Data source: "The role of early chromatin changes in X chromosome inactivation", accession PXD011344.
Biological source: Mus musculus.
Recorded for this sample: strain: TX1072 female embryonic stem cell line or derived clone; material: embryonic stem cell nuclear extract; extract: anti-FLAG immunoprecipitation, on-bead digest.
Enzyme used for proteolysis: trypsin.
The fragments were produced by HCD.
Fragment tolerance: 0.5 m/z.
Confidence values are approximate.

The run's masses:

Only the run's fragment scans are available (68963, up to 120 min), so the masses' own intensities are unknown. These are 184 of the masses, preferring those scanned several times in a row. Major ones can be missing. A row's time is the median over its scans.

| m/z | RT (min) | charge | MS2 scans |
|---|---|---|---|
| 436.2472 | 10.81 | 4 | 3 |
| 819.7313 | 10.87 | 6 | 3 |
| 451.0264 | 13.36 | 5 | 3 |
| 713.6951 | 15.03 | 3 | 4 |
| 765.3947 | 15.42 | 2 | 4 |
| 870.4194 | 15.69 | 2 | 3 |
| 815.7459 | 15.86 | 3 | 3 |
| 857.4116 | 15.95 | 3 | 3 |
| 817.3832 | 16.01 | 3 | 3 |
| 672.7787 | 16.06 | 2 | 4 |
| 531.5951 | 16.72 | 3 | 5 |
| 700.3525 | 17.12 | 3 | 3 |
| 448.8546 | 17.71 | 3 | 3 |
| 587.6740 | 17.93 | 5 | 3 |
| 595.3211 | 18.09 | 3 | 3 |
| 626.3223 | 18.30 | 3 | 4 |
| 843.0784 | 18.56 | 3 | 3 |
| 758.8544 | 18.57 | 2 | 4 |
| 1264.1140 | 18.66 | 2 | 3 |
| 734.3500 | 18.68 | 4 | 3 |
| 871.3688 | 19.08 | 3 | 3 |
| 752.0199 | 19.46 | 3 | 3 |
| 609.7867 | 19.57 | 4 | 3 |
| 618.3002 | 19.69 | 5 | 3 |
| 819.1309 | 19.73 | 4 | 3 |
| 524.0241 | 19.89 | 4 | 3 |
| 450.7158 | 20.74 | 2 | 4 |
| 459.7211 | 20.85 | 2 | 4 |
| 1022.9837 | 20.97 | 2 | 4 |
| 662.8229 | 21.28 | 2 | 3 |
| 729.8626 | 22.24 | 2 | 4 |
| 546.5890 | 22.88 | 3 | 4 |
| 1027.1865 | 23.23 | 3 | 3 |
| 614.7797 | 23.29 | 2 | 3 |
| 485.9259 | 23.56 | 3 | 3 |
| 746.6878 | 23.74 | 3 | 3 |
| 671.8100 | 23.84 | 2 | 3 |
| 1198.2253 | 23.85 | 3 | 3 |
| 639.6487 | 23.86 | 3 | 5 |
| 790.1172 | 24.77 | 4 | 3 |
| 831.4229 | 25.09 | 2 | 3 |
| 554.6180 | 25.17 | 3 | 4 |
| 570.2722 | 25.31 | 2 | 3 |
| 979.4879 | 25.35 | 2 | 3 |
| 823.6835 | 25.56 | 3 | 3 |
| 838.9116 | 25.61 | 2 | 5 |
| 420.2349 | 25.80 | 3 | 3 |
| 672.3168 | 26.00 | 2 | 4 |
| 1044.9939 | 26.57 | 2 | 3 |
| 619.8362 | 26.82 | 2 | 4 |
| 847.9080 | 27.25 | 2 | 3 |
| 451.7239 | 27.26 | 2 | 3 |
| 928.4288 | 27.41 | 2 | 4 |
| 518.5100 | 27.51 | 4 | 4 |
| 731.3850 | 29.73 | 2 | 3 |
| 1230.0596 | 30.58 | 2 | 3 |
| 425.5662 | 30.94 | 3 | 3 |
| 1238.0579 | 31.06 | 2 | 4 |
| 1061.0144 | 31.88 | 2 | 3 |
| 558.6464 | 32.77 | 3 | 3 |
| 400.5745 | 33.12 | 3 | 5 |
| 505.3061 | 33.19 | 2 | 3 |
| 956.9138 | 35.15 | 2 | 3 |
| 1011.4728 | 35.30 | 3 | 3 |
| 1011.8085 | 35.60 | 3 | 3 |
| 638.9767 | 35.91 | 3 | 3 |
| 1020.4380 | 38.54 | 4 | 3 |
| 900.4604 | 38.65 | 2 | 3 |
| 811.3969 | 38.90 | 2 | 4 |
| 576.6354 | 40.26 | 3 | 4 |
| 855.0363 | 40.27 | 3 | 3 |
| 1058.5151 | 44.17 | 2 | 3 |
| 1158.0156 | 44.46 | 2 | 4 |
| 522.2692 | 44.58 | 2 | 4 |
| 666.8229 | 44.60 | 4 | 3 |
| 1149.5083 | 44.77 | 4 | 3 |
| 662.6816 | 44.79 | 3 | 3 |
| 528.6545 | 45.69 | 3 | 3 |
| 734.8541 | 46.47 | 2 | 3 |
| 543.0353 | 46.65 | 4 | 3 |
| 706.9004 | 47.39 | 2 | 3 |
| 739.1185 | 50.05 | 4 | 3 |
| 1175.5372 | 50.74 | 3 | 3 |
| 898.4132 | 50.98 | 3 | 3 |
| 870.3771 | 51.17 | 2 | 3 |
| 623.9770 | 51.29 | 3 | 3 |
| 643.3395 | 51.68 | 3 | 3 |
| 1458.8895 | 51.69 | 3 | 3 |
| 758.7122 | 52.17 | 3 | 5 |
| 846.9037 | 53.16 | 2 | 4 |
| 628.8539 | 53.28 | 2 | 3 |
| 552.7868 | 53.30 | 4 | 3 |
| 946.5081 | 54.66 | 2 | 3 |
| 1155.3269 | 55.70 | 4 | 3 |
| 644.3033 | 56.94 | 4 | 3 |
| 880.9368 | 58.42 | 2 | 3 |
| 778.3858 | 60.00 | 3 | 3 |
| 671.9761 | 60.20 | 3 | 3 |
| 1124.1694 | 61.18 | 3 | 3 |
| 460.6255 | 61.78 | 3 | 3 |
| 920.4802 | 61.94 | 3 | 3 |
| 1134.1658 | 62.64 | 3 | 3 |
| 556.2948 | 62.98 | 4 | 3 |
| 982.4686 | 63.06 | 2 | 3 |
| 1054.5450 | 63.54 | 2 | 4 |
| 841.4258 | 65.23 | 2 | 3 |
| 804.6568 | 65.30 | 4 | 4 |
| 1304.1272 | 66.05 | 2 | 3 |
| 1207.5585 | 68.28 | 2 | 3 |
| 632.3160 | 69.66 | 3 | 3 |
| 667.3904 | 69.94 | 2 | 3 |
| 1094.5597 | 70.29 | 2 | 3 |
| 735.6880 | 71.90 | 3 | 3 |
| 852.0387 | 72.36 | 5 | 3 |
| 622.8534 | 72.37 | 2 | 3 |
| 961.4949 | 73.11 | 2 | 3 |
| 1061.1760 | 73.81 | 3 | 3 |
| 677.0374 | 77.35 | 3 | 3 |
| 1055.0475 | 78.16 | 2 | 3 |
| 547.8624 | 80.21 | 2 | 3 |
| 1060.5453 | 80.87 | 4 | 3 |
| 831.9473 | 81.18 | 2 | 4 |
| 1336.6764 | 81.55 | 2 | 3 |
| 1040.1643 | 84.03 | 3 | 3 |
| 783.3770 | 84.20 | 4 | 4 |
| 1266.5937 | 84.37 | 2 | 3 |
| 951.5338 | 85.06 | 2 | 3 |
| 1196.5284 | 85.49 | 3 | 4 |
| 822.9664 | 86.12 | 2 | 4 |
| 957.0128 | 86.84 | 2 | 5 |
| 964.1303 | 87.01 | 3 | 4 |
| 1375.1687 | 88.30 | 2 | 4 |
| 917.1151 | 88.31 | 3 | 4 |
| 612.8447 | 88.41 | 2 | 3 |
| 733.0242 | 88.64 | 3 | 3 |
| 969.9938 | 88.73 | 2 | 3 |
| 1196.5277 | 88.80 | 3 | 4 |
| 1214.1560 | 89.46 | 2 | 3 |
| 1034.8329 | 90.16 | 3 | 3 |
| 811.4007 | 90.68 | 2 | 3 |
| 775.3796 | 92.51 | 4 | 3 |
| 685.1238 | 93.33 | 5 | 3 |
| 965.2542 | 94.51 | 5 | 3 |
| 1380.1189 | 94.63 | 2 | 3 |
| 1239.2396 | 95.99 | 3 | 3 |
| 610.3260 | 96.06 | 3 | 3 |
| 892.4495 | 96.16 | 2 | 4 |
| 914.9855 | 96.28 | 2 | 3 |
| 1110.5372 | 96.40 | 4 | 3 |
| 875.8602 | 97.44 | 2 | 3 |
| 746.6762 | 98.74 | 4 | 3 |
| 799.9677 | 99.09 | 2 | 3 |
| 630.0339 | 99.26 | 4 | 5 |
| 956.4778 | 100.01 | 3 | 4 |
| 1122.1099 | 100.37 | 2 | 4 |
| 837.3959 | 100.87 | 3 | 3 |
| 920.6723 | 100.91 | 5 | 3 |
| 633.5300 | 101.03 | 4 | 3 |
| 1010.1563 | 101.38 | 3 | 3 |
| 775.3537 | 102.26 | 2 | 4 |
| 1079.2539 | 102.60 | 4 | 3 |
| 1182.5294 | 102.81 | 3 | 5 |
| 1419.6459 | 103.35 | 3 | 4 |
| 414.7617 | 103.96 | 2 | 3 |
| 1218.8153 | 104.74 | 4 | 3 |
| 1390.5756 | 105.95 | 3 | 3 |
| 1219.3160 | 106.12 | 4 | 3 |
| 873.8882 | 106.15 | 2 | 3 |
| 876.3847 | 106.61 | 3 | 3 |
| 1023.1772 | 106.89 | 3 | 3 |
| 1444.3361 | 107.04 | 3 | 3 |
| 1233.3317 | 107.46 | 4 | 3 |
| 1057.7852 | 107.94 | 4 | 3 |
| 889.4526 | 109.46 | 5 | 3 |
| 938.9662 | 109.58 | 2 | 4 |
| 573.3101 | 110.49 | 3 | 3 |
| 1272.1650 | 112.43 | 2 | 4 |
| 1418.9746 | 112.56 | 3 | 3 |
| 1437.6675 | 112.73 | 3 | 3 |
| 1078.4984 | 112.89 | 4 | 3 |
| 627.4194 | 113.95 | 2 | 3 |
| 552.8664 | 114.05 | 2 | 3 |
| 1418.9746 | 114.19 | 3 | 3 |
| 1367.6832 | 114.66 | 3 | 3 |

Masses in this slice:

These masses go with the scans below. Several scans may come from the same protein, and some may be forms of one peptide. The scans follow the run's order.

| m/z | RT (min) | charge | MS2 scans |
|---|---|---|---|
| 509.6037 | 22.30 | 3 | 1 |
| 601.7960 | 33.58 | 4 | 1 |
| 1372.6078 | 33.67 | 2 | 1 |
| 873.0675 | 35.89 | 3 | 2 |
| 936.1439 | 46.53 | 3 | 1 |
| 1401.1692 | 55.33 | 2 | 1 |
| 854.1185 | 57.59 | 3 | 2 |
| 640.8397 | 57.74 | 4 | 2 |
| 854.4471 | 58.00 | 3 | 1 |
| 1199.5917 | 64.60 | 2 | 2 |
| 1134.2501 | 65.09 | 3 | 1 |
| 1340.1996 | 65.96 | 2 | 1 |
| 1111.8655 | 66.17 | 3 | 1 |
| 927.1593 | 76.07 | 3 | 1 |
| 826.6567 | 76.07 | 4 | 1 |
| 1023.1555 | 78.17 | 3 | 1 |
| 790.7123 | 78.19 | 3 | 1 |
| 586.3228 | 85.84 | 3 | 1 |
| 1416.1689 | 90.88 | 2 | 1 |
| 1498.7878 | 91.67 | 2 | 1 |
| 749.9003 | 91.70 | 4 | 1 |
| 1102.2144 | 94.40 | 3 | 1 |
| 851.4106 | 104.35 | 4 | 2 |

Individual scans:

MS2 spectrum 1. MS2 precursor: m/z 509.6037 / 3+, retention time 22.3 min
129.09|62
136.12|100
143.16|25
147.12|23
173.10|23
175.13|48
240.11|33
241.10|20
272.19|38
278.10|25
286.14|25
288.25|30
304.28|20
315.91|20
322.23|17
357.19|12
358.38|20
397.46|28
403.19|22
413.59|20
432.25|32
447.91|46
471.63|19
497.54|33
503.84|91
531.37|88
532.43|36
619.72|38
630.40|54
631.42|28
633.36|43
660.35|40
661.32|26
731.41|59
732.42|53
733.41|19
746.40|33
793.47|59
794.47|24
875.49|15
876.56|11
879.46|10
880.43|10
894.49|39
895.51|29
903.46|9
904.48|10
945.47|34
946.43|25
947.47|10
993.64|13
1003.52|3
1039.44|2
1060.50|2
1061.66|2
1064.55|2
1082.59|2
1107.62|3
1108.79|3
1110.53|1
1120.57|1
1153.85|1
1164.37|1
Proposed sequence: QQYNVTYVVKER
Chance of being right: 0.99
Other possibilities: none
Protein: Filamin-B (Flnb, Q80X90)
Ions assigned: immonium Y = 136.12 | y1 = 175.13 | b2-17 = 240.11 | y2-18 = 286.14 | y2 = 304.28 | y5(2+) = 315.91 | y6(2+) = 397.46 | b3-17 = 403.19 | y3 = 432.25 | y7(2+) = 447.91 | y8(2+) = 497.54 | prec-18(3+) = 503.84 | y4 = 531.37 | y4+i = 532.43 | y5 = 630.40 | y5+i = 631.42 | b5 = 633.36 | y6 = 793.47 | y6+i = 794.47 | y7 = 894.49 | y7+i = 895.51 | y8 = 993.64 | y9 = 1107.62 | y9+i = 1108.79

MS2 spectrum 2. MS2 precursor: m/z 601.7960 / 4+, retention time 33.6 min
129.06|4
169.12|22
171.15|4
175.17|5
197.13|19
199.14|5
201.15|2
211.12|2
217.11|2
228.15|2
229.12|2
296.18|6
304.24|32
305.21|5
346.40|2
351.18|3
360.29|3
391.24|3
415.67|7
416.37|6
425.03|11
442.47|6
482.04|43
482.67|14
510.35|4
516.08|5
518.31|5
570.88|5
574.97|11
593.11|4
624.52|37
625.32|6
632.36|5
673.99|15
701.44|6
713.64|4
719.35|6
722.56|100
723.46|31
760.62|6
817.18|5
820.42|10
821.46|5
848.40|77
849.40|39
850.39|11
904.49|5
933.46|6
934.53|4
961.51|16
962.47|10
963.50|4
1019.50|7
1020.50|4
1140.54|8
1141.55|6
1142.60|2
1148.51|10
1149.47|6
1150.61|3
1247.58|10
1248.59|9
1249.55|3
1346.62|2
Proposed sequence: ARYPSGSEIPVVEDEEKVDER
Chance of being right: 0.99
Other possibilities: none
Protein: a variant or close relative of Supervillin (Svil, Q8K4L3)
Ions assigned: y1 = 175.17 | b2-17 = 211.12 | b2 = 228.15 | y2 = 304.24 | b7(2+) = 360.29 | b3 = 391.24 | b8(2+) = 425.03 | y12(3+) = 482.04 | y8(2+) = 510.35 | y4 = 518.31 | y9(2+) = 574.97 | y10(2+) = 624.52 | b6 = 632.36 | y11(2+) = 673.99 | b7-18 = 701.44 | b7 = 719.35 | y12(2+) = 722.56 | a8 = 820.42 | b8 = 848.40 | b8+i = 849.40 | y7 = 904.49 | a9 = 933.46 | b9 = 961.51 | b9+i = 962.47 | y8 = 1019.50 | y8+i = 1020.50 | b11-17 = 1140.54 | b11-17+i = 1141.55 | y9 = 1148.51 | y9+i = 1149.47 | y10 = 1247.58 | y10+i = 1248.59 | y11 = 1346.62

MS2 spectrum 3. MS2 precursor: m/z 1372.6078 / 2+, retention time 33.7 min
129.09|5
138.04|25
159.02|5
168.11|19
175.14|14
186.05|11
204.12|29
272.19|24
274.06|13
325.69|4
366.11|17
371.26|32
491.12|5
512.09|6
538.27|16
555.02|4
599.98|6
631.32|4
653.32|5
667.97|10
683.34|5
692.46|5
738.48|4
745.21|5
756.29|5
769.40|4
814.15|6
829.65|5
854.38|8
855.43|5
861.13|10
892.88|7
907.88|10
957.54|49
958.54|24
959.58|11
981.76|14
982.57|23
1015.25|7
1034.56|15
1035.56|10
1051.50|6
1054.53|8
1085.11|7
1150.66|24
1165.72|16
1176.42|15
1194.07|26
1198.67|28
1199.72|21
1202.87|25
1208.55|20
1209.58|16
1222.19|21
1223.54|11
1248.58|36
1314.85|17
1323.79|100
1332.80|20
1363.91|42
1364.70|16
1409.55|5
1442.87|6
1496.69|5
Proposed sequence: LSVDNNTSATDYKSPPAENSDS[+79.9663]PVR
Chance of being right: 0.98
Other possibilities: none
Protein: Supervillin (Svil, Q8K4L3)
Ions assigned: y1 = 175.14 | a3 = 272.19 | y2 = 274.06 | y3 = 371.26 | b5-17 = 512.09 | y4 = 538.27 | y5 = 653.32 | y13-98(2+) = 683.34 | y7-98 = 756.29 | y7 = 854.38 | y7+i = 855.43 | y17(2+) = 957.54 | y19(2+) = 1051.50 | y9 = 1054.53 | y11-98 = 1150.66 | y21(2+) = 1165.72 | y11 = 1248.58 | prec-98(2+) = 1323.79 | prec-18(2+) = 1363.91 | b13 = 1409.55 | b14 = 1496.69

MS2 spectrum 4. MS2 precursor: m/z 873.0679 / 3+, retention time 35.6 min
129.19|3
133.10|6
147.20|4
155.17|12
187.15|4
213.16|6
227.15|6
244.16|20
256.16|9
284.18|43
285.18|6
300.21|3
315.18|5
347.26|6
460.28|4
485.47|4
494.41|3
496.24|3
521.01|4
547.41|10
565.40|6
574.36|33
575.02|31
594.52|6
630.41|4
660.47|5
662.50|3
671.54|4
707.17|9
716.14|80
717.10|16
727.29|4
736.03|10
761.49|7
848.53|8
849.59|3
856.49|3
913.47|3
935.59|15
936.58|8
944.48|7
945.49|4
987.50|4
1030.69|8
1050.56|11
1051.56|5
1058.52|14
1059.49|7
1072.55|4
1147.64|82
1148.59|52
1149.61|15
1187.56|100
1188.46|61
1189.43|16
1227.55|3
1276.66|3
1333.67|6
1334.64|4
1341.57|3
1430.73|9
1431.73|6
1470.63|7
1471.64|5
Proposed sequence: DQANEGRESAEPGEPDSSTLSLAEK
Chance of being right: 0.99
Other possibilities: none
Protein: Supervillin (Svil, Q8K4L3)
Ions assigned: y1-18 = 129.19 | y1 = 147.20 | b2-17 = 227.15 | b2 = 244.16 | b3 = 315.18 | y3 = 347.26 | y4 = 460.28 | b9(2+) = 494.41 | y5 = 547.41 | y11(2+) = 574.36 | b11(2+) = 594.52 | y6 = 660.47 | b13(2+) = 671.54 | y14-18(2+) = 707.17 | y14(2+) = 716.14 | b14(2+) = 736.03 | y7 = 761.49 | y8 = 848.53 | y8+i = 849.59 | y9 = 935.59 | y9+i = 936.58 | b9 = 987.50 | y20(2+) = 1030.69 | y10 = 1050.56 | y10+i = 1051.56 | b10 = 1058.52 | b10+i = 1059.49 | y11 = 1147.64 | y11+i = 1148.59 | b11 = 1187.56 | b11+i = 1188.46 | y12 = 1276.66 | y13 = 1333.67 | y13+i = 1334.64 | b13 = 1341.57 | y14 = 1430.73 | y14+i = 1431.73 | b14 = 1470.63 | b14+i = 1471.64

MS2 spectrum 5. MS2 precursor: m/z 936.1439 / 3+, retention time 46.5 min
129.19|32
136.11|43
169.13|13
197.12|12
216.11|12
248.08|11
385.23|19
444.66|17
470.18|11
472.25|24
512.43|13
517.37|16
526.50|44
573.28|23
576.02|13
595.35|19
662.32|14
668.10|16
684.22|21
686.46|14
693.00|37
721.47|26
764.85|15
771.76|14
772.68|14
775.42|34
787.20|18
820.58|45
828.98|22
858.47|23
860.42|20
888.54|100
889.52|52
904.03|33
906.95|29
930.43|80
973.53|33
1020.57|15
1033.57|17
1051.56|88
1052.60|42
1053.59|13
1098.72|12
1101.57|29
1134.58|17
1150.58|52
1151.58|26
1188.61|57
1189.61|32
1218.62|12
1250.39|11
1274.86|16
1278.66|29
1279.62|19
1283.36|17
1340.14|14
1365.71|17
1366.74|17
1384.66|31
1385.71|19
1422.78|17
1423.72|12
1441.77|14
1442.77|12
Proposed sequence: TGRSEMLLYVQSGPVSQDATLTSHTK
Chance of being right: 0.99
Other possibilities: none
Protein: Supervillin (Svil, Q8K4L3)
Ions assigned: y1-18 = 129.19 | immonium Y = 136.11 | y2 = 248.08 | y3 = 385.23 | b8(2+) = 444.66 | y4 = 472.25 | b9(2+) = 526.50 | y5 = 573.28 | b10(2+) = 576.02 | b6 = 662.32 | y6 = 686.46 | y13(2+) = 693.00 | y14(2+) = 721.47 | y15(2+) = 764.85 | b7 = 775.42 | y16(2+) = 828.98 | y8 = 858.47 | b8 = 888.54 | b8+i = 889.52 | prec-18(3+) = 930.43 | y9 = 973.53 | b9-18 = 1033.57 | b9 = 1051.56 | b9+i = 1052.60 | y10 = 1101.57 | b10 = 1150.58 | b10+i = 1151.58 | y11 = 1188.61 | y11+i = 1189.61 | b11 = 1278.66 | b11+i = 1279.62 | b12 = 1365.71 | y13-18 = 1366.74 | y13 = 1384.66 | y13+i = 1385.71 | b13 = 1422.78 | b13+i = 1423.72 | y14 = 1441.77 | y14+i = 1442.77

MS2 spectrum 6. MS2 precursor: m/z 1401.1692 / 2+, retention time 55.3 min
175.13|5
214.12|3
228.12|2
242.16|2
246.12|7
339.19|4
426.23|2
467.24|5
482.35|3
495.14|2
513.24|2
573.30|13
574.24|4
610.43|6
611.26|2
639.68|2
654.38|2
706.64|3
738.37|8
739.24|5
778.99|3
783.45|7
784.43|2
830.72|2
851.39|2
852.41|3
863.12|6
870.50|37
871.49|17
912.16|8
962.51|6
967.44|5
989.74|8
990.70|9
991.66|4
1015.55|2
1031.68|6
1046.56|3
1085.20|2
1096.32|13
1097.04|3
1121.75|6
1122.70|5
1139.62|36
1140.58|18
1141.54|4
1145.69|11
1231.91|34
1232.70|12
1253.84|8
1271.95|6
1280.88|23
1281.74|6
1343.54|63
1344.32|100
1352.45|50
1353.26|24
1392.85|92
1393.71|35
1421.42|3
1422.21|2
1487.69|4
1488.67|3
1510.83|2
Proposed sequence: QIPSSPLQQPAS[+79.9663]PNHPGDSPLPTEAR
Chance of being right: 0.75
Other possibilities: none
Protein: Supervillin (Svil, Q8K4L3), if the peptide is right
Ions assigned: y1 = 175.13 | a2 = 214.12 | y2-18 = 228.12 | b2 = 242.16 | y2 = 246.12 | b3 = 339.19 | b4 = 426.23 | b5 = 513.24 | y5 = 573.30 | y5+i = 574.24 | b6 = 610.43 | b6+i = 611.26 | y15-98(2+) = 778.99 | y7 = 783.45 | y7+i = 784.43 | b8 = 851.39 | y8-18 = 852.41 | y17-98(2+) = 863.12 | y8 = 870.50 | y8+i = 871.49 | y17(2+) = 912.16 | b9-17 = 962.51 | y21-98(2+) or y20(2+) = 1096.32 | y11 = 1139.62 | y11+i = 1140.58 | y24-98(2+) or y23(2+) = 1231.91 | y24(2+) = 1280.88 | prec-98(2+) = 1352.45 | y14 = 1487.69 | y14+i = 1488.67

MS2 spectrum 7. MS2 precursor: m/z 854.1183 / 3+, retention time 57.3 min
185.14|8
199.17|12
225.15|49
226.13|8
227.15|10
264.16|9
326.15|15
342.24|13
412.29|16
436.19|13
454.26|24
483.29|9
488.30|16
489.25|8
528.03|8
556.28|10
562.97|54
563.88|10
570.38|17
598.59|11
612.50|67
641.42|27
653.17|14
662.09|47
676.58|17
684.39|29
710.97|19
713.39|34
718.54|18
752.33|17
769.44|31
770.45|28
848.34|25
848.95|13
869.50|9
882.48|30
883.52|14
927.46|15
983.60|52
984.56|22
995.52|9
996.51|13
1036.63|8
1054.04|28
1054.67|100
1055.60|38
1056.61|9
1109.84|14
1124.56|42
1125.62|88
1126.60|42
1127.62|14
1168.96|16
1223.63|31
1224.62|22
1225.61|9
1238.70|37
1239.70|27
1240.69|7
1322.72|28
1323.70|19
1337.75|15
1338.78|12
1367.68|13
Proposed sequence: SHTQPITTEEVVIAATLQASAHQK
Chance of being right: 0.99
Other possibilities: none
Protein: a variant or close relative of Supervillin (Svil, Q8K4L3)
Ions assigned: b2 = 225.15 | b3 = 326.15 | y3 = 412.29 | b4-18 = 436.19 | b4 = 454.26 | y4 = 483.29 | y10(2+) = 528.03 | b10(2+) = 562.97 | y5 = 570.38 | b11(2+) = 612.50 | y6 = 641.42 | b12(2+) = 662.09 | b13(2+) = 718.54 | y7 = 769.44 | y8 = 882.48 | y8+i = 883.52 | y9 = 983.60 | y9+i = 984.56 | b9 = 995.52 | b19(2+) or y19-18(2+) = 996.51 | y10-18 = 1036.63 | y20(2+) = 1054.04 | y10 = 1054.67 | y10+i = 1055.60 | b10 = 1124.56 | y11 = 1125.62 | y11+i = 1126.60 | y22(2+) = 1168.96 | b11 = 1223.63 | b11+i = 1224.62 | y12 = 1238.70 | y12+i = 1239.70 | b12 = 1322.72 | b12+i = 1323.70 | y13 = 1337.75 | y13+i = 1338.78

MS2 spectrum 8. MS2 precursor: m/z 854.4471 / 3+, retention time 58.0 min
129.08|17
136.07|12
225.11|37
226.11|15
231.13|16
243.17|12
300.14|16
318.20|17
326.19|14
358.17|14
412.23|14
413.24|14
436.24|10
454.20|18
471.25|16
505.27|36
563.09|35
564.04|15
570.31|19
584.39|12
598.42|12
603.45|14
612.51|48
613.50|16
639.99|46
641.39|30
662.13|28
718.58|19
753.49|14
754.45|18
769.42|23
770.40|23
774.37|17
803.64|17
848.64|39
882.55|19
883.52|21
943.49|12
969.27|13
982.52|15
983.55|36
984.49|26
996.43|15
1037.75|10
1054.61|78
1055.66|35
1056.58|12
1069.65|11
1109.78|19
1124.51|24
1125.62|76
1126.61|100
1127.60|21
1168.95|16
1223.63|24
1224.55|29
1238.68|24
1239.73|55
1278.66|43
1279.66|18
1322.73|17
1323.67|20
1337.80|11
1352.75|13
Relative to scan 7, the neutral mass is about 0.99 Da heavier. The peaks in common include scan 7's b11, b11(2+), b12, b12(2+), b13(2+), y3, y5 and y6.
Proposed sequence: SHTQPITTEEVVIAATLQ[+0.9840]ASAHQK
Chance of being right: 0.85
Other possibilities: none
Protein: a variant or close relative of Supervillin (Svil, Q8K4L3)
Ions assigned: b2 = 225.11 | b3 = 326.19 | y3 = 412.23 | b4-18 = 436.24 | b4 = 454.20 | b10(2+) = 563.09 | y5 = 570.31 | b11(2+) = 612.51 | y6 = 641.39 | b12(2+) = 662.13 | b13(2+) = 718.58 | y7 = 770.40 | y8 = 883.52 | y9 = 984.49 | b19(2+) = 996.43 | y20(2+) = 1054.61 | b10 = 1124.51 | y11 = 1126.61 | y11+i = 1127.60 | b11 = 1223.63 | y12 = 1239.73 | b12 = 1322.73

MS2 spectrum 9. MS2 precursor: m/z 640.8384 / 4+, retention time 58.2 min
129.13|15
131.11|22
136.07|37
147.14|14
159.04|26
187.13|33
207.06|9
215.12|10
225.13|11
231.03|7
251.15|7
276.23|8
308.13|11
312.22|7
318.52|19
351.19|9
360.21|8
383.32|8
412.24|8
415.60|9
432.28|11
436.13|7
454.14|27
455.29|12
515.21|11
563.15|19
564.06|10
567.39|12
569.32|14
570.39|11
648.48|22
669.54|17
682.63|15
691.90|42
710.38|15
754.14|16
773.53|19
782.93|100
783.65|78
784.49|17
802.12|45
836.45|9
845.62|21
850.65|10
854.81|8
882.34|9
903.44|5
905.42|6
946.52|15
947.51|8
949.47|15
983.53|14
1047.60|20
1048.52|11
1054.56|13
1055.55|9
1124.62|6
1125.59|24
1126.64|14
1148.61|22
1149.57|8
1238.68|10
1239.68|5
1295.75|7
Same neutral mass as scan 7, at another charge. Recurring here: that scan's b4, b10, y3, y8, y9, y10, y11 and y12.
Proposed sequence: SHTQPITTEEVVIAATLQASAHQK
Chance of being right: 0.99
Other possibilities: none
Protein: a variant or close relative of Supervillin (Svil, Q8K4L3)
Ions assigned: y1-18 = 129.13 | y1 = 147.14 | b2-18 or y3(2+) = 207.06 | b2 = 225.13 | b5(2+) = 276.23 | b3-18 = 308.13 | b7(2+) = 383.32 | y3 = 412.24 | b4-18 = 436.13 | b4 = 454.14 | y13(2+) = 669.54 | b14(2+) = 754.14 | y15(2+) = 783.65 | y8 = 882.34 | y18(2+) = 949.47 | y9 = 983.53 | y10 = 1054.56 | y10+i = 1055.55 | b10 = 1124.62 | y11 = 1125.59 | y11+i = 1126.64 | y12 = 1238.68 | y12+i = 1239.68

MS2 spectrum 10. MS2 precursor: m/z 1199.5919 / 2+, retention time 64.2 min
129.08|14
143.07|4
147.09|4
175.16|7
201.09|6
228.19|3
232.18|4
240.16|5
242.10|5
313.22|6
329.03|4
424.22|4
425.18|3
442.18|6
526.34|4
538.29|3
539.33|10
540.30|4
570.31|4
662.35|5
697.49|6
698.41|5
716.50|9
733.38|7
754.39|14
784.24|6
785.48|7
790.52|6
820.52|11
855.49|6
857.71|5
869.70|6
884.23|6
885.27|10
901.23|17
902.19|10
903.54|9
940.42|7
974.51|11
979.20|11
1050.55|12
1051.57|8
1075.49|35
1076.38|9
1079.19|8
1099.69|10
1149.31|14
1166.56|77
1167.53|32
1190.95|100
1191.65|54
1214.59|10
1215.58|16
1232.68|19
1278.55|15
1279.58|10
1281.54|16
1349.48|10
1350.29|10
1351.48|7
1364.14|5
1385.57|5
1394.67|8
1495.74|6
Proposed sequence: QLAEKYGLTLDPEADSEYLSR
Chance of being right: 0.99
Other possibilities: none
Protein: Supervillin (Svil, Q8K4L3)
Ions assigned: y1 = 175.16 | b2 = 242.10 | b3 = 313.22 | b4-18 = 424.22 | b4 = 442.18 | y4 = 538.29 | b5 = 570.31 | b6-17 = 716.50 | b6 = 733.38 | y6 = 754.39 | b7 = 790.52 | b8-18 = 885.27 | b8 = 903.54 | y8 = 940.42 | y17(2+) = 979.20 | y19(2+) = 1079.19 | b10-18 = 1099.69 | y10 = 1166.56 | y10+i = 1167.53 | prec-18(2+) = 1190.95 | b11-18 = 1214.59 | b11-17 = 1215.58 | b11 = 1232.68 | y11 = 1281.54 | y12 = 1394.67 | y13 = 1495.74

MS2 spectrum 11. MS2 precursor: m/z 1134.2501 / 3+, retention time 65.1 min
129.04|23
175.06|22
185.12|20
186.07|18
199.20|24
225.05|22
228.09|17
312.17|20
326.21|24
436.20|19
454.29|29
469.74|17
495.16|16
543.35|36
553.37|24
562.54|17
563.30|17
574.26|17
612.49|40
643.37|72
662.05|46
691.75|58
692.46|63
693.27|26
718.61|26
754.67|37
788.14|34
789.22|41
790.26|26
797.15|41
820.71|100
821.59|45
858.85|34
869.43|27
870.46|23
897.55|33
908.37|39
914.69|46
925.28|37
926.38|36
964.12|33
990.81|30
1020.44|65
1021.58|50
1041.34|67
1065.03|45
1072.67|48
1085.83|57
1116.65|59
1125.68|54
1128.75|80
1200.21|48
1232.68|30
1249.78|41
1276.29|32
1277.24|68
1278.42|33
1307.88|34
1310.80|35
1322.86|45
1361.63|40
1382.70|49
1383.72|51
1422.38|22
Proposed sequence: SHTQPITTEEVVIAATEPIPASCSGVTHPVTAR selected as M+1
Chance of being right: 0.90
Other possibilities: none
Protein: Supervillin (Svil, Q8K4L3)
Ions assigned: y1 = 175.06 | b2 = 225.05 | y2-18 or b4(2+) = 228.09 | b3 = 326.21 | b4-18 = 436.20 | b4 = 454.29 | y9(2+) = 469.74 | y5 = 543.35 | b11(2+) = 612.49 | y13(2+) = 643.37 | b12(2+) = 662.05 | b13(2+) = 718.61 | y16(2+) = 797.15 | y14 = 1382.70 | y14+i = 1383.72

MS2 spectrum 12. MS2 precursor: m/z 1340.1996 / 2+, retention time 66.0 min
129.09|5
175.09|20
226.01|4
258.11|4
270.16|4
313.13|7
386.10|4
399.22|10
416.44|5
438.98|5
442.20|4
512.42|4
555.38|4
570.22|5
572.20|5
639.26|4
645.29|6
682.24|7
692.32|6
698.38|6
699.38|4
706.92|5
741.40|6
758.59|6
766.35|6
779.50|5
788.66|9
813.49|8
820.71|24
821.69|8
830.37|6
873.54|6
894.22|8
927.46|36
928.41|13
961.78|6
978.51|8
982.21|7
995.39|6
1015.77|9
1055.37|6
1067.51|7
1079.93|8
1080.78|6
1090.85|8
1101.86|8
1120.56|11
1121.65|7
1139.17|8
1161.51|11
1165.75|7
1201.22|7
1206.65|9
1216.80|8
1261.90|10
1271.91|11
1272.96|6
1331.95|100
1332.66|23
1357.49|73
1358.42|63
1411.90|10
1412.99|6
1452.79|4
Proposed sequence: RLEGIENDSQPILLQSCTGLVTHR
Chance of being right: 0.90
Other possibilities: none
Protein: Supervillin (Svil, Q8K4L3)
Ions assigned: a1 = 129.09 | y1 = 175.09 | b2 = 270.16 | b3 = 399.22 | y4 = 512.42 | y6 = 682.24 | b6 = 698.38 | y7-17 = 766.35 | b8 = 927.46 | b8+i = 928.41 | y23(2+) = 1261.90

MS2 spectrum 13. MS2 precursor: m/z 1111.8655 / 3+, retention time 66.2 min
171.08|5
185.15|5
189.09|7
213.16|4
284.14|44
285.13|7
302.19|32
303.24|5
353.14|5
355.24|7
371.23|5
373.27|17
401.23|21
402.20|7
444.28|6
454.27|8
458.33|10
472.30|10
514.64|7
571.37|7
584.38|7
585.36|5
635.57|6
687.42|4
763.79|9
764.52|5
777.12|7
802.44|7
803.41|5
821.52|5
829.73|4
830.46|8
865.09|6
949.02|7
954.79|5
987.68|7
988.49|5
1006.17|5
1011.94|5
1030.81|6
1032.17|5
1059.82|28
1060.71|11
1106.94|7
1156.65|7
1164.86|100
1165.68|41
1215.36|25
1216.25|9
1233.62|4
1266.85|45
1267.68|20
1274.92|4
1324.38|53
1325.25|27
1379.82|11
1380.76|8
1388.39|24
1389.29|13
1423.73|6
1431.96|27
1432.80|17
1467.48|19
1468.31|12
Proposed sequence: TSLVASQDCTPLGSNMSDQEQLLNVENQRR
Chance of being right: 0.99
Other possibilities: none
Protein: Supervillin (Svil, Q8K4L3)
Ions assigned: b2-18 = 171.08 | b2 = 189.09 | b3-18 = 284.14 | b3 = 302.19 | a4 = 373.27 | b4 = 401.23 | b4+i = 402.20 | b5-18 = 454.27 | y7(2+) = 458.33 | b5 = 472.30 | y9(2+) = 571.37 | y10(2+) = 635.57 | b7 = 687.42 | y12(2+) = 763.79 | b8 = 802.44 | y13(2+) = 821.52 | y14(2+) = 865.09 | y16(2+) = 987.68 | y18(2+) = 1059.82 | y20(2+) = 1164.86 | y21(2+) = 1215.36 | y22(2+) = 1266.85 | y23(2+) = 1324.38 | y24(2+) = 1388.39 | y25(2+) = 1431.96 | y26(2+) = 1467.48

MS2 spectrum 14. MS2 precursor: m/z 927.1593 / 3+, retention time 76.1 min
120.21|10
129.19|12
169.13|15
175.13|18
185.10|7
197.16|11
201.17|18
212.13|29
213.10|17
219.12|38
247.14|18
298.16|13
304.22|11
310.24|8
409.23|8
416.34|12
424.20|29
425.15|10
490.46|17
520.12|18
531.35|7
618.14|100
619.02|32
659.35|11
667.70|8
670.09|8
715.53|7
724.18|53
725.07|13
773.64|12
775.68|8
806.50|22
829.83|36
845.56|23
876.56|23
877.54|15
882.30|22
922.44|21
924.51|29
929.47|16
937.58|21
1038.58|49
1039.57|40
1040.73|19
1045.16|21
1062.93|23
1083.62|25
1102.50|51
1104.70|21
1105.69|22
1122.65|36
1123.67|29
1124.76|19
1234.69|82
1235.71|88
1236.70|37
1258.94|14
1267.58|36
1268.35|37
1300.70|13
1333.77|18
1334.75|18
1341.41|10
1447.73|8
Proposed sequence: VFGPTIVAHTVPNPDPVTMFQDIKR
Chance of being right: 0.99
Other possibilities: none
Protein: Rac GTPase-activating protein 1 (Racgap1, Q9WVM1)
Ions assigned: immonium F = 120.21 | y1 = 175.13 | b4(2+) = 201.17 | a2 = 219.12 | b2 = 247.14 | b3 = 304.22 | y3 = 416.34 | y8(2+) = 520.12 | y4 = 531.35 | y10(2+) = 618.14 | y5 = 659.35 | b13(2+) = 667.70 | y12(2+) = 724.18 | b15(2+) = 773.64 | y6 = 806.50 | y14(2+) = 829.83 | b9 or b18(2+) = 922.44 | y16(2+) = 929.47 | y7 = 937.58 | y8 = 1038.58 | y8+i = 1039.57 | b11-18 = 1104.70 | b11 = 1122.65 | b11+i = 1123.67 | y10 = 1234.69 | y23(2+) = 1267.58 | b13 = 1333.77 | b13+i = 1334.75

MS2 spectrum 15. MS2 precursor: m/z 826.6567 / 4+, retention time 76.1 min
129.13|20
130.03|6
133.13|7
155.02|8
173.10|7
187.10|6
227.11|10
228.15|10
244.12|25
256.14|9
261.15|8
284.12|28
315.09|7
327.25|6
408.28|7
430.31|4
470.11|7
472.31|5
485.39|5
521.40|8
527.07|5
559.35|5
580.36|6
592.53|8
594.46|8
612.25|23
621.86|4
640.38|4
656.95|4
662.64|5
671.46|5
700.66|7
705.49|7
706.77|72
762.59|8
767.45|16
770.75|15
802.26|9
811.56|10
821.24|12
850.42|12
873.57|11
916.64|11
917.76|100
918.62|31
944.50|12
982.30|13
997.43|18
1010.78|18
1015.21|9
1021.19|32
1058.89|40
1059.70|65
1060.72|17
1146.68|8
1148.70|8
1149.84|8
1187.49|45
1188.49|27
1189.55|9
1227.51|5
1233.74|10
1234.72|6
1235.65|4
Compared with scan 4, this peptide measures about 686.42 Da heavier. The peaks in common include scan 4's b2, b3, b11, b11(2+) and b13(2+). Shifted by that mass, divided by the ion's charge: scan 4's y4 to 1146.68 (y10 here), y5 to 1233.74 (y11 here), y11(2+) to 917.76 (y17(2+) here), y14(2+) to 1058.89 (y20(2+) here).
Proposed sequence: DQANEGRESAEPGEPDSSTLSLAEKLALFNK
Chance of being right: 0.98
Other possibilities: none
Protein: Supervillin (Svil, Q8K4L3)
Ions assigned: y1-18 = 129.13 | b2-17 = 227.11 | b2 = 244.12 | y2 = 261.15 | b3 = 315.09 | y3 = 408.28 | y4 = 521.40 | y5 = 592.53 | b11(2+) = 594.46 | y17(3+) = 612.25 | b13(2+) = 671.46 | y6 = 705.49 | y20(3+) = 706.77 | y23(3+) = 802.26 | y15(2+) = 811.56 | y17(2+) = 917.76 | y8-18 = 944.50 | y18(2+) = 982.30 | y28(3+) = 997.43 | y19(2+) = 1010.78 | y29(3+) = 1021.19 | y20(2+) = 1058.89 | y10 = 1146.68 | b11 = 1187.49 | b11+i = 1188.49 | y11 = 1233.74 | y11+i = 1234.72

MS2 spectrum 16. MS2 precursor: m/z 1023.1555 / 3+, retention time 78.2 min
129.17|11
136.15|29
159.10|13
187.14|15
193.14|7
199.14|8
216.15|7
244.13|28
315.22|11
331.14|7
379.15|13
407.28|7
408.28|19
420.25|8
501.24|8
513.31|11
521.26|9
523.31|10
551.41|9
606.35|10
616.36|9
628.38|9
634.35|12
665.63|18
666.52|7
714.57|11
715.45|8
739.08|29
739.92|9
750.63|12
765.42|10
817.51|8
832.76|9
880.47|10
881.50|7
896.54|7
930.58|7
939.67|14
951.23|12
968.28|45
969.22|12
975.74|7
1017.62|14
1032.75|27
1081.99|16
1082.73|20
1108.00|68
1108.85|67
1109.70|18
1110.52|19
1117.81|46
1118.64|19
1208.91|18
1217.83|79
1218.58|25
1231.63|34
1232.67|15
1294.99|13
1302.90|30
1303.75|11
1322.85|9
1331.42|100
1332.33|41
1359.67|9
Proposed sequence: DAGYGGISLAVEGPSKVDIQTEDLEDGTCK
Chance of being right: 0.99
Other possibilities: none
Protein: Filamin-B (Flnb, Q80X90)
Ions assigned: y1-18 = 129.17 | immonium Y = 136.15 | a2 = 159.10 | b2 = 187.14 | a3 = 216.15 | b3 = 244.13 | b4 = 407.28 | y4 = 408.28 | b6 = 521.26 | y5 = 523.31 | a7 = 606.35 | b7-18 = 616.36 | b7 = 634.35 | y7 = 765.42 | y8 = 880.47 | y17-18(2+) = 930.58 | y17(2+) = 939.67 | y18(2+) = 968.28 | y19(2+) = 1032.75 | y20(2+) = 1081.99 | y10 = 1110.52 | y21(2+) = 1117.81 | b24(2+) or y23-18(2+) = 1208.91 | y23(2+) = 1217.83 | y25(2+) = 1302.90 | y26(2+) = 1331.42

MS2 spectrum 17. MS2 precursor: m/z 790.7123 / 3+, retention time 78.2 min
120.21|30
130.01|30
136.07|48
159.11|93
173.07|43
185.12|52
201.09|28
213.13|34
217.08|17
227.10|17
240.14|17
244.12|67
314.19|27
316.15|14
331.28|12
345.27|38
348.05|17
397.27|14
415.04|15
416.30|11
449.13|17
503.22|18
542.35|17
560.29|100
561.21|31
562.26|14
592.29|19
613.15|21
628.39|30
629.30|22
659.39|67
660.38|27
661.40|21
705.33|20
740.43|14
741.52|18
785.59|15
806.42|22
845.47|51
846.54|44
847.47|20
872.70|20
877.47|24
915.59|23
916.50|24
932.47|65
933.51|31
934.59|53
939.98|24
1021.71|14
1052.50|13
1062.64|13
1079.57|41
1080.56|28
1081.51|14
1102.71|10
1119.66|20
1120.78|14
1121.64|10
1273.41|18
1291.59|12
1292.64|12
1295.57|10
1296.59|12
Proposed sequence: LVTMDTPESTSEFSWVGSATPK
Chance of being right: 0.99
Other possibilities: none
Protein: Supervillin (Svil, Q8K4L3)
Ions assigned: immonium F = 120.21 | immonium W = 159.11 | y3(2+) = 173.07 | a2 = 185.12 | b2 = 213.13 | y2-17 = 227.10 | y2 = 244.12 | b3 = 314.19 | b6(2+) = 331.28 | y3 = 345.27 | y4 = 416.30 | y5 = 503.22 | b5-18 or y6-18 = 542.35 | y6 or b5 = 560.29 | y7 = 659.39 | y7+i = 660.38 | b7-18 = 740.43 | y8 = 845.47 | y9 = 932.47 | y9+i = 933.51 | b17(2+) = 934.59 | y10 = 1079.57 | y10+i = 1080.56 | b12 = 1291.59 | b12+i = 1292.64 | y12 = 1295.57

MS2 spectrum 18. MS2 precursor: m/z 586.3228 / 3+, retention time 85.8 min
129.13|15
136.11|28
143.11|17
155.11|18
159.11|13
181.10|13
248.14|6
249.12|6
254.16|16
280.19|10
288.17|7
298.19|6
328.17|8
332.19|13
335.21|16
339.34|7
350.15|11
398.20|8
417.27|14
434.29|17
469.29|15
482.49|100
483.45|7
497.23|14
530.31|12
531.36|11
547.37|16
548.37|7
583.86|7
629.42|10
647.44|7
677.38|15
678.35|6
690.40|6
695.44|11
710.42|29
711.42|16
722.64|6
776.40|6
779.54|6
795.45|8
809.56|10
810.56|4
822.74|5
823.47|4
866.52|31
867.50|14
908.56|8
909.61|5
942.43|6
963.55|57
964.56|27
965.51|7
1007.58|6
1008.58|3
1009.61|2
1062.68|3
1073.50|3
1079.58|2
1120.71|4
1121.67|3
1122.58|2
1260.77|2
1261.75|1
Proposed sequence: VSYFPTVPGVYIVSTK
Chance of being right: 0.99
Other possibilities: none
Protein: Filamin-B (Flnb, Q80X90)
Ions assigned: y1-18 = 129.13 | immonium Y = 136.11 | a2 = 159.11 | y2 = 248.14 | b3-18 = 332.19 | y3 = 335.21 | b3 = 350.15 | y4-17 = 417.27 | y4 = 434.29 | a4 = 469.29 | y9(2+) = 482.49 | b4 = 497.23 | y5-17 = 530.31 | y5 = 547.37 | y5+i = 548.37 | b6-18 = 677.38 | b6-18+i = 678.35 | b6 or y13-18(2+) = 695.44 | y6 = 710.42 | y6+i = 711.42 | b7-18 = 776.40 | y7 = 809.56 | y7+i = 810.56 | y8 = 866.52 | y8+i = 867.50 | y9 = 963.55 | y9+i = 964.56 | y10 = 1062.68 | y12 = 1260.77 | y12+i = 1261.75

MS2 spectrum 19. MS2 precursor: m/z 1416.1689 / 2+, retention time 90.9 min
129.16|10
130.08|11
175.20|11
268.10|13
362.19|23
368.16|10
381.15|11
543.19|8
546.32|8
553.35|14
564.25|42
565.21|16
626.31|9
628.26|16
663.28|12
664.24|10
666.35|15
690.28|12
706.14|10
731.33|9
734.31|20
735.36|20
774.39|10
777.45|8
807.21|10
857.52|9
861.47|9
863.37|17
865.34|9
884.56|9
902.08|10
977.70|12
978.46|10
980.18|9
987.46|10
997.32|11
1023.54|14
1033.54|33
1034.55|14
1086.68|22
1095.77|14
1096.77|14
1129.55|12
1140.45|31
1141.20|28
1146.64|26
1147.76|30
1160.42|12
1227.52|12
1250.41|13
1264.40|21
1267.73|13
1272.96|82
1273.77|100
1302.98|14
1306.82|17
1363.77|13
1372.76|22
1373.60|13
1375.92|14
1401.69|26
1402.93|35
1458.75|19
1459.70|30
Proposed sequence: VGEPGILCVDCSEAGPGTLGLEAVSDSGAK
Chance of being right: 0.90
Other possibilities: none
Protein: Filamin-B (Flnb, Q80X90)
Ions assigned: a2 or y1-18 = 129.16 | y1-17 = 130.08 | b3-18 = 268.10 | y4 = 362.19 | b6 = 553.35 | y6 = 564.25 | y6+i = 565.21 | y7 = 663.28 | b7 = 666.35 | y8 = 734.31 | y9 = 863.37 | y11 = 1033.54 | y11+i = 1034.55 | y12-17 = 1129.55 | y24(2+) = 1140.45 | y12 = 1146.64 | y27(2+) = 1273.77 | b14 = 1373.60 | y15 = 1401.69 | y16 = 1458.75

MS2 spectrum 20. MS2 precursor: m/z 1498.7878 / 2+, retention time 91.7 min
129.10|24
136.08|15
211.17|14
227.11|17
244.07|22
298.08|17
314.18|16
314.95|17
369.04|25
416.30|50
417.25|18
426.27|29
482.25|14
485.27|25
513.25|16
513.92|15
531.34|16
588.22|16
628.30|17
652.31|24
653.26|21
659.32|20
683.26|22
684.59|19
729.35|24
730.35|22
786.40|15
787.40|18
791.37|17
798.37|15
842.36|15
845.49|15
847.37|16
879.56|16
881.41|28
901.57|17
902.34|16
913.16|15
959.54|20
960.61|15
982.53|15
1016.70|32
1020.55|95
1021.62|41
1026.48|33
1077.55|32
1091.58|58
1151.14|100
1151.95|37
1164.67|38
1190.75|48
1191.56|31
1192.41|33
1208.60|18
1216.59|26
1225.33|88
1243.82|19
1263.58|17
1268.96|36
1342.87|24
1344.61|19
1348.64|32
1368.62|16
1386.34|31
Proposed sequence: LISFSPTVNTSVSIMASAVAPTYAGDLRK
Chance of being right: 0.99
Other possibilities: none
Protein: Supervillin (Svil, Q8K4L3)
Ions assigned: y1-18 = 129.10 | immonium Y = 136.08 | b2 = 227.11 | b3 = 314.18 | y3 = 416.30 | y3+i = 417.25 | y4-18 = 513.25 | y4 = 531.34 | y5 = 588.22 | y6 = 659.32 | b8 = 845.49 | b9 = 959.54 | b9+i = 960.61 | y9 = 1020.55 | y9+i = 1021.62 | y10 = 1091.58 | y11 = 1190.75 | y11+i = 1191.56 | y24(2+) = 1225.33 | y25(2+) = 1268.96 | y13 = 1348.64

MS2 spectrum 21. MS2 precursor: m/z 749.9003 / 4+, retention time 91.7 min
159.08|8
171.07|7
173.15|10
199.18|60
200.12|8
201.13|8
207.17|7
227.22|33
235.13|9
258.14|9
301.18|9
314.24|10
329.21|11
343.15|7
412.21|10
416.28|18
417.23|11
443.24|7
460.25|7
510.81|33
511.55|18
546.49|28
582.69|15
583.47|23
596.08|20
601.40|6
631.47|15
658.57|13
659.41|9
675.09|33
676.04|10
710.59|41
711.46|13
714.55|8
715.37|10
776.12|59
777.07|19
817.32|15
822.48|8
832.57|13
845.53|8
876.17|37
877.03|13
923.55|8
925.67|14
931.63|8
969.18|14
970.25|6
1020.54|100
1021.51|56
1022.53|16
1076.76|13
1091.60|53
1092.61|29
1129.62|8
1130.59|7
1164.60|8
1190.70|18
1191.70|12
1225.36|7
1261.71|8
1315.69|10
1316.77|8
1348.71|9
The same neutral mass as scan 20, at another charge and at about the same time. Shared peaks include that scan's b3, b8, y3, y6, y9, y10, y11 and y13.
Proposed sequence: LISFSPTVNTSVSIMASAVAPTYAGDLRK
Chance of being right: 0.99
Other possibilities: none
Protein: Supervillin (Svil, Q8K4L3)
Ions assigned: a2 = 199.18 | b2 = 227.22 | b3 = 314.24 | y3 = 416.28 | b4-18 = 443.24 | y9(2+) = 510.81 | y10(2+) = 546.49 | y11(2+) = 596.08 | y12(2+) = 631.47 | y6 = 659.41 | y13(2+) = 675.09 | y14(2+) = 710.59 | y15(2+) = 776.12 | y24(3+) = 817.32 | y7 = 822.48 | y16(2+) = 832.57 | b8 = 845.53 | y17(2+) = 876.17 | y8 = 923.55 | y18(2+) = 925.67 | y19(2+) = 969.18 | y9 = 1020.54 | y9+i = 1021.51 | y21(2+) = 1076.76 | y10 = 1091.60 | y10+i = 1092.61 | b11-18 = 1129.62 | y11 = 1190.70 | y11+i = 1191.70 | y12 = 1261.71 | b13-18 = 1315.69 | y13 = 1348.71

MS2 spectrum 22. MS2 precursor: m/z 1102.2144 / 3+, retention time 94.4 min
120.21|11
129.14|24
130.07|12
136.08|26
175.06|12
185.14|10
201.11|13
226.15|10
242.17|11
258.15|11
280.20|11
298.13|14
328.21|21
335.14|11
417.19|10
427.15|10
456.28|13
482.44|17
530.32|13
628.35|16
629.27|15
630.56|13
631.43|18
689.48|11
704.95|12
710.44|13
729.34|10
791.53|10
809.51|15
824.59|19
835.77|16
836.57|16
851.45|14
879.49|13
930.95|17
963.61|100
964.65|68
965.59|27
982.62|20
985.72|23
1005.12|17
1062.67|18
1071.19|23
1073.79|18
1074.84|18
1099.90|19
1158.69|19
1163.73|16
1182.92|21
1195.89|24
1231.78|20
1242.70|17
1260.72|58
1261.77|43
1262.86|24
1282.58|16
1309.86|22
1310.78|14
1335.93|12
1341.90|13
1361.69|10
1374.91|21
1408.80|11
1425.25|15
Proposed sequence: VDIQTEDLEDGTCKVSYFPTVPGVYIVSTK selected as M+1
Chance of being right: 0.90
Other possibilities: none
Protein: Filamin-B (Flnb, Q80X90)
Ions assigned: immonium F = 120.21 | y1-18 = 129.14 | immonium Y = 136.08 | b3 = 328.21 | y3 = 335.14 | b4 = 456.28 | y9(2+) = 482.44 | y5-17 = 530.32 | y6 = 710.44 | y7-18 = 791.53 | y7 = 809.51 | y9 = 963.61 | y9+i = 964.65 | y18-18(2+) = 985.72 | y10 = 1062.67 | b19(2+) = 1071.19 | y20(2+) = 1073.79 | b10 = 1158.69 | y11 = 1163.73 | y22(2+) = 1195.89 | y12 = 1260.72 | y12+i = 1261.77 | y24(2+) = 1309.86

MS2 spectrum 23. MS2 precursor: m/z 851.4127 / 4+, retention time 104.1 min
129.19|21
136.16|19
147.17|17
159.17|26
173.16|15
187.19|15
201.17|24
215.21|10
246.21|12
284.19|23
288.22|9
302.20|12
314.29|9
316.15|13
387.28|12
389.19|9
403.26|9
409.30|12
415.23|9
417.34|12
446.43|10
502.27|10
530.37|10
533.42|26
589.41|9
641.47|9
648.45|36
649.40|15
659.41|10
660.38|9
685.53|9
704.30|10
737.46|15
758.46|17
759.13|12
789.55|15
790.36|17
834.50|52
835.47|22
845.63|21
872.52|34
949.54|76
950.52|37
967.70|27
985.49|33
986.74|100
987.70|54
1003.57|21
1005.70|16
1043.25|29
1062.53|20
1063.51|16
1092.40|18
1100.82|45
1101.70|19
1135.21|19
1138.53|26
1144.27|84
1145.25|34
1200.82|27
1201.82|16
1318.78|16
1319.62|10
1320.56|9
Proposed sequence: LSTIDESGSILSDISFDKTDESLDWDSSLVK
Chance of being right: 0.99
Other possibilities: none
Protein: Rac GTPase-activating protein 1 (Racgap1, Q9WVM1)
Ions assigned: y1-18 = 129.19 | y1 = 147.17 | immonium W = 159.17 | a2 = 173.16 | b2 = 201.17 | y2 = 246.21 | b3-18 = 284.19 | b3 = 302.20 | a4 = 387.28 | b4 = 415.23 | y4 = 446.43 | b5 = 530.37 | y5 = 533.42 | b6-18 = 641.47 | y6 = 648.45 | y6+i = 649.40 | b6 = 659.41 | y7 = 834.50 | y7+i = 835.47 | b9-18 = 872.52 | y8 = 949.54 | y8+i = 950.52 | b10-18 = 985.49 | y17(2+) = 986.74 | b10 = 1003.57 | b19(2+) = 1005.70 | y18(2+) = 1043.25 | y9 = 1062.53 | y9+i = 1063.51 | y19(2+) = 1100.82 | y20-18(2+) = 1135.21 | y20(2+) = 1144.27 | y21(2+) = 1200.82 | b13 = 1318.78 | b13+i = 1319.62

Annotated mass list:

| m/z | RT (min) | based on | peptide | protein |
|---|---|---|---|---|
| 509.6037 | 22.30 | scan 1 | QQYNVTYVVKER | Flnb |
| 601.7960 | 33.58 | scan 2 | ARYPSGSEIPVVEDEEKVDER | a variant or close relative of Svil |
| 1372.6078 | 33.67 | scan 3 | LSVDNNTSATDYKSPPAENSDS[+79.9663]PVR | Svil |
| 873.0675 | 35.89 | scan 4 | DQANEGRESAEPGEPDSSTLSLAEK | Svil |
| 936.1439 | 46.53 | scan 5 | TGRSEMLLYVQSGPVSQDATLTSHTK | Svil |
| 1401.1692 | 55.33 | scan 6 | QIPSSPLQQPAS[+79.9663]PNHPGDSPLPTEAR (uncertain) | Svil, if the peptide is right |
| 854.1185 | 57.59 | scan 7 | SHTQPITTEEVVIAATLQASAHQK | a variant or close relative of Svil |
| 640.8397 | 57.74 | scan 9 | SHTQPITTEEVVIAATLQASAHQK | a variant or close relative of Svil |
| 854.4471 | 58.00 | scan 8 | SHTQPITTEEVVIAATLQ[+0.9840]ASAHQK | a variant or close relative of Svil |
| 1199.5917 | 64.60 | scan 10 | QLAEKYGLTLDPEADSEYLSR | Svil |
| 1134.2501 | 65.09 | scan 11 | SHTQPITTEEVVIAATEPIPASCSGVTHPVTAR selected as M+1 | Svil |
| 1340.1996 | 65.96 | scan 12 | RLEGIENDSQPILLQSCTGLVTHR | Svil |
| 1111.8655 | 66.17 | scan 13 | TSLVASQDCTPLGSNMSDQEQLLNVENQRR | Svil |
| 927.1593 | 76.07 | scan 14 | VFGPTIVAHTVPNPDPVTMFQDIKR | Racgap1 |
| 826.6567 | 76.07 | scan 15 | DQANEGRESAEPGEPDSSTLSLAEKLALFNK | Svil |
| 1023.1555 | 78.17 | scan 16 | DAGYGGISLAVEGPSKVDIQTEDLEDGTCK | Flnb |
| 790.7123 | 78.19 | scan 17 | LVTMDTPESTSEFSWVGSATPK | Svil |
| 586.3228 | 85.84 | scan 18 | VSYFPTVPGVYIVSTK | Flnb |
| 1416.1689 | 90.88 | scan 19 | VGEPGILCVDCSEAGPGTLGLEAVSDSGAK | Flnb |
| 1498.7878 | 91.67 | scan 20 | LISFSPTVNTSVSIMASAVAPTYAGDLRK | Svil |
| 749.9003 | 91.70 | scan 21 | LISFSPTVNTSVSIMASAVAPTYAGDLRK | Svil |
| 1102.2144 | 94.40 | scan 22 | VDIQTEDLEDGTCKVSYFPTVPGVYIVSTK selected as M+1 | Flnb |
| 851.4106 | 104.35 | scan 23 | LSTIDESGSILSDISFDKTDESLDWDSSLVK | Racgap1 |

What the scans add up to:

- Scans 1, 16, 18, 19 and 22: 5 peptides of Filamin-B (Flnb, Q80X90). These scans cover residues 1148-1177, 2029-2074 and 2567-2578 of its 2602 residues.
- Scans 2, 3, 4, 5, 7, 8, 9, 10, 11, 12, 13, 15, 17, 20 and 21: 12 peptides of Supervillin (Svil, Q8K4L3) or of its close relatives. Scan 6 may belong here too.
- Scans 14 and 23: 2 peptides of Rac GTPase-activating protein 1 (Racgap1, Q9WVM1). These scans cover residues 144-174 and 500-524 of its 628 residues.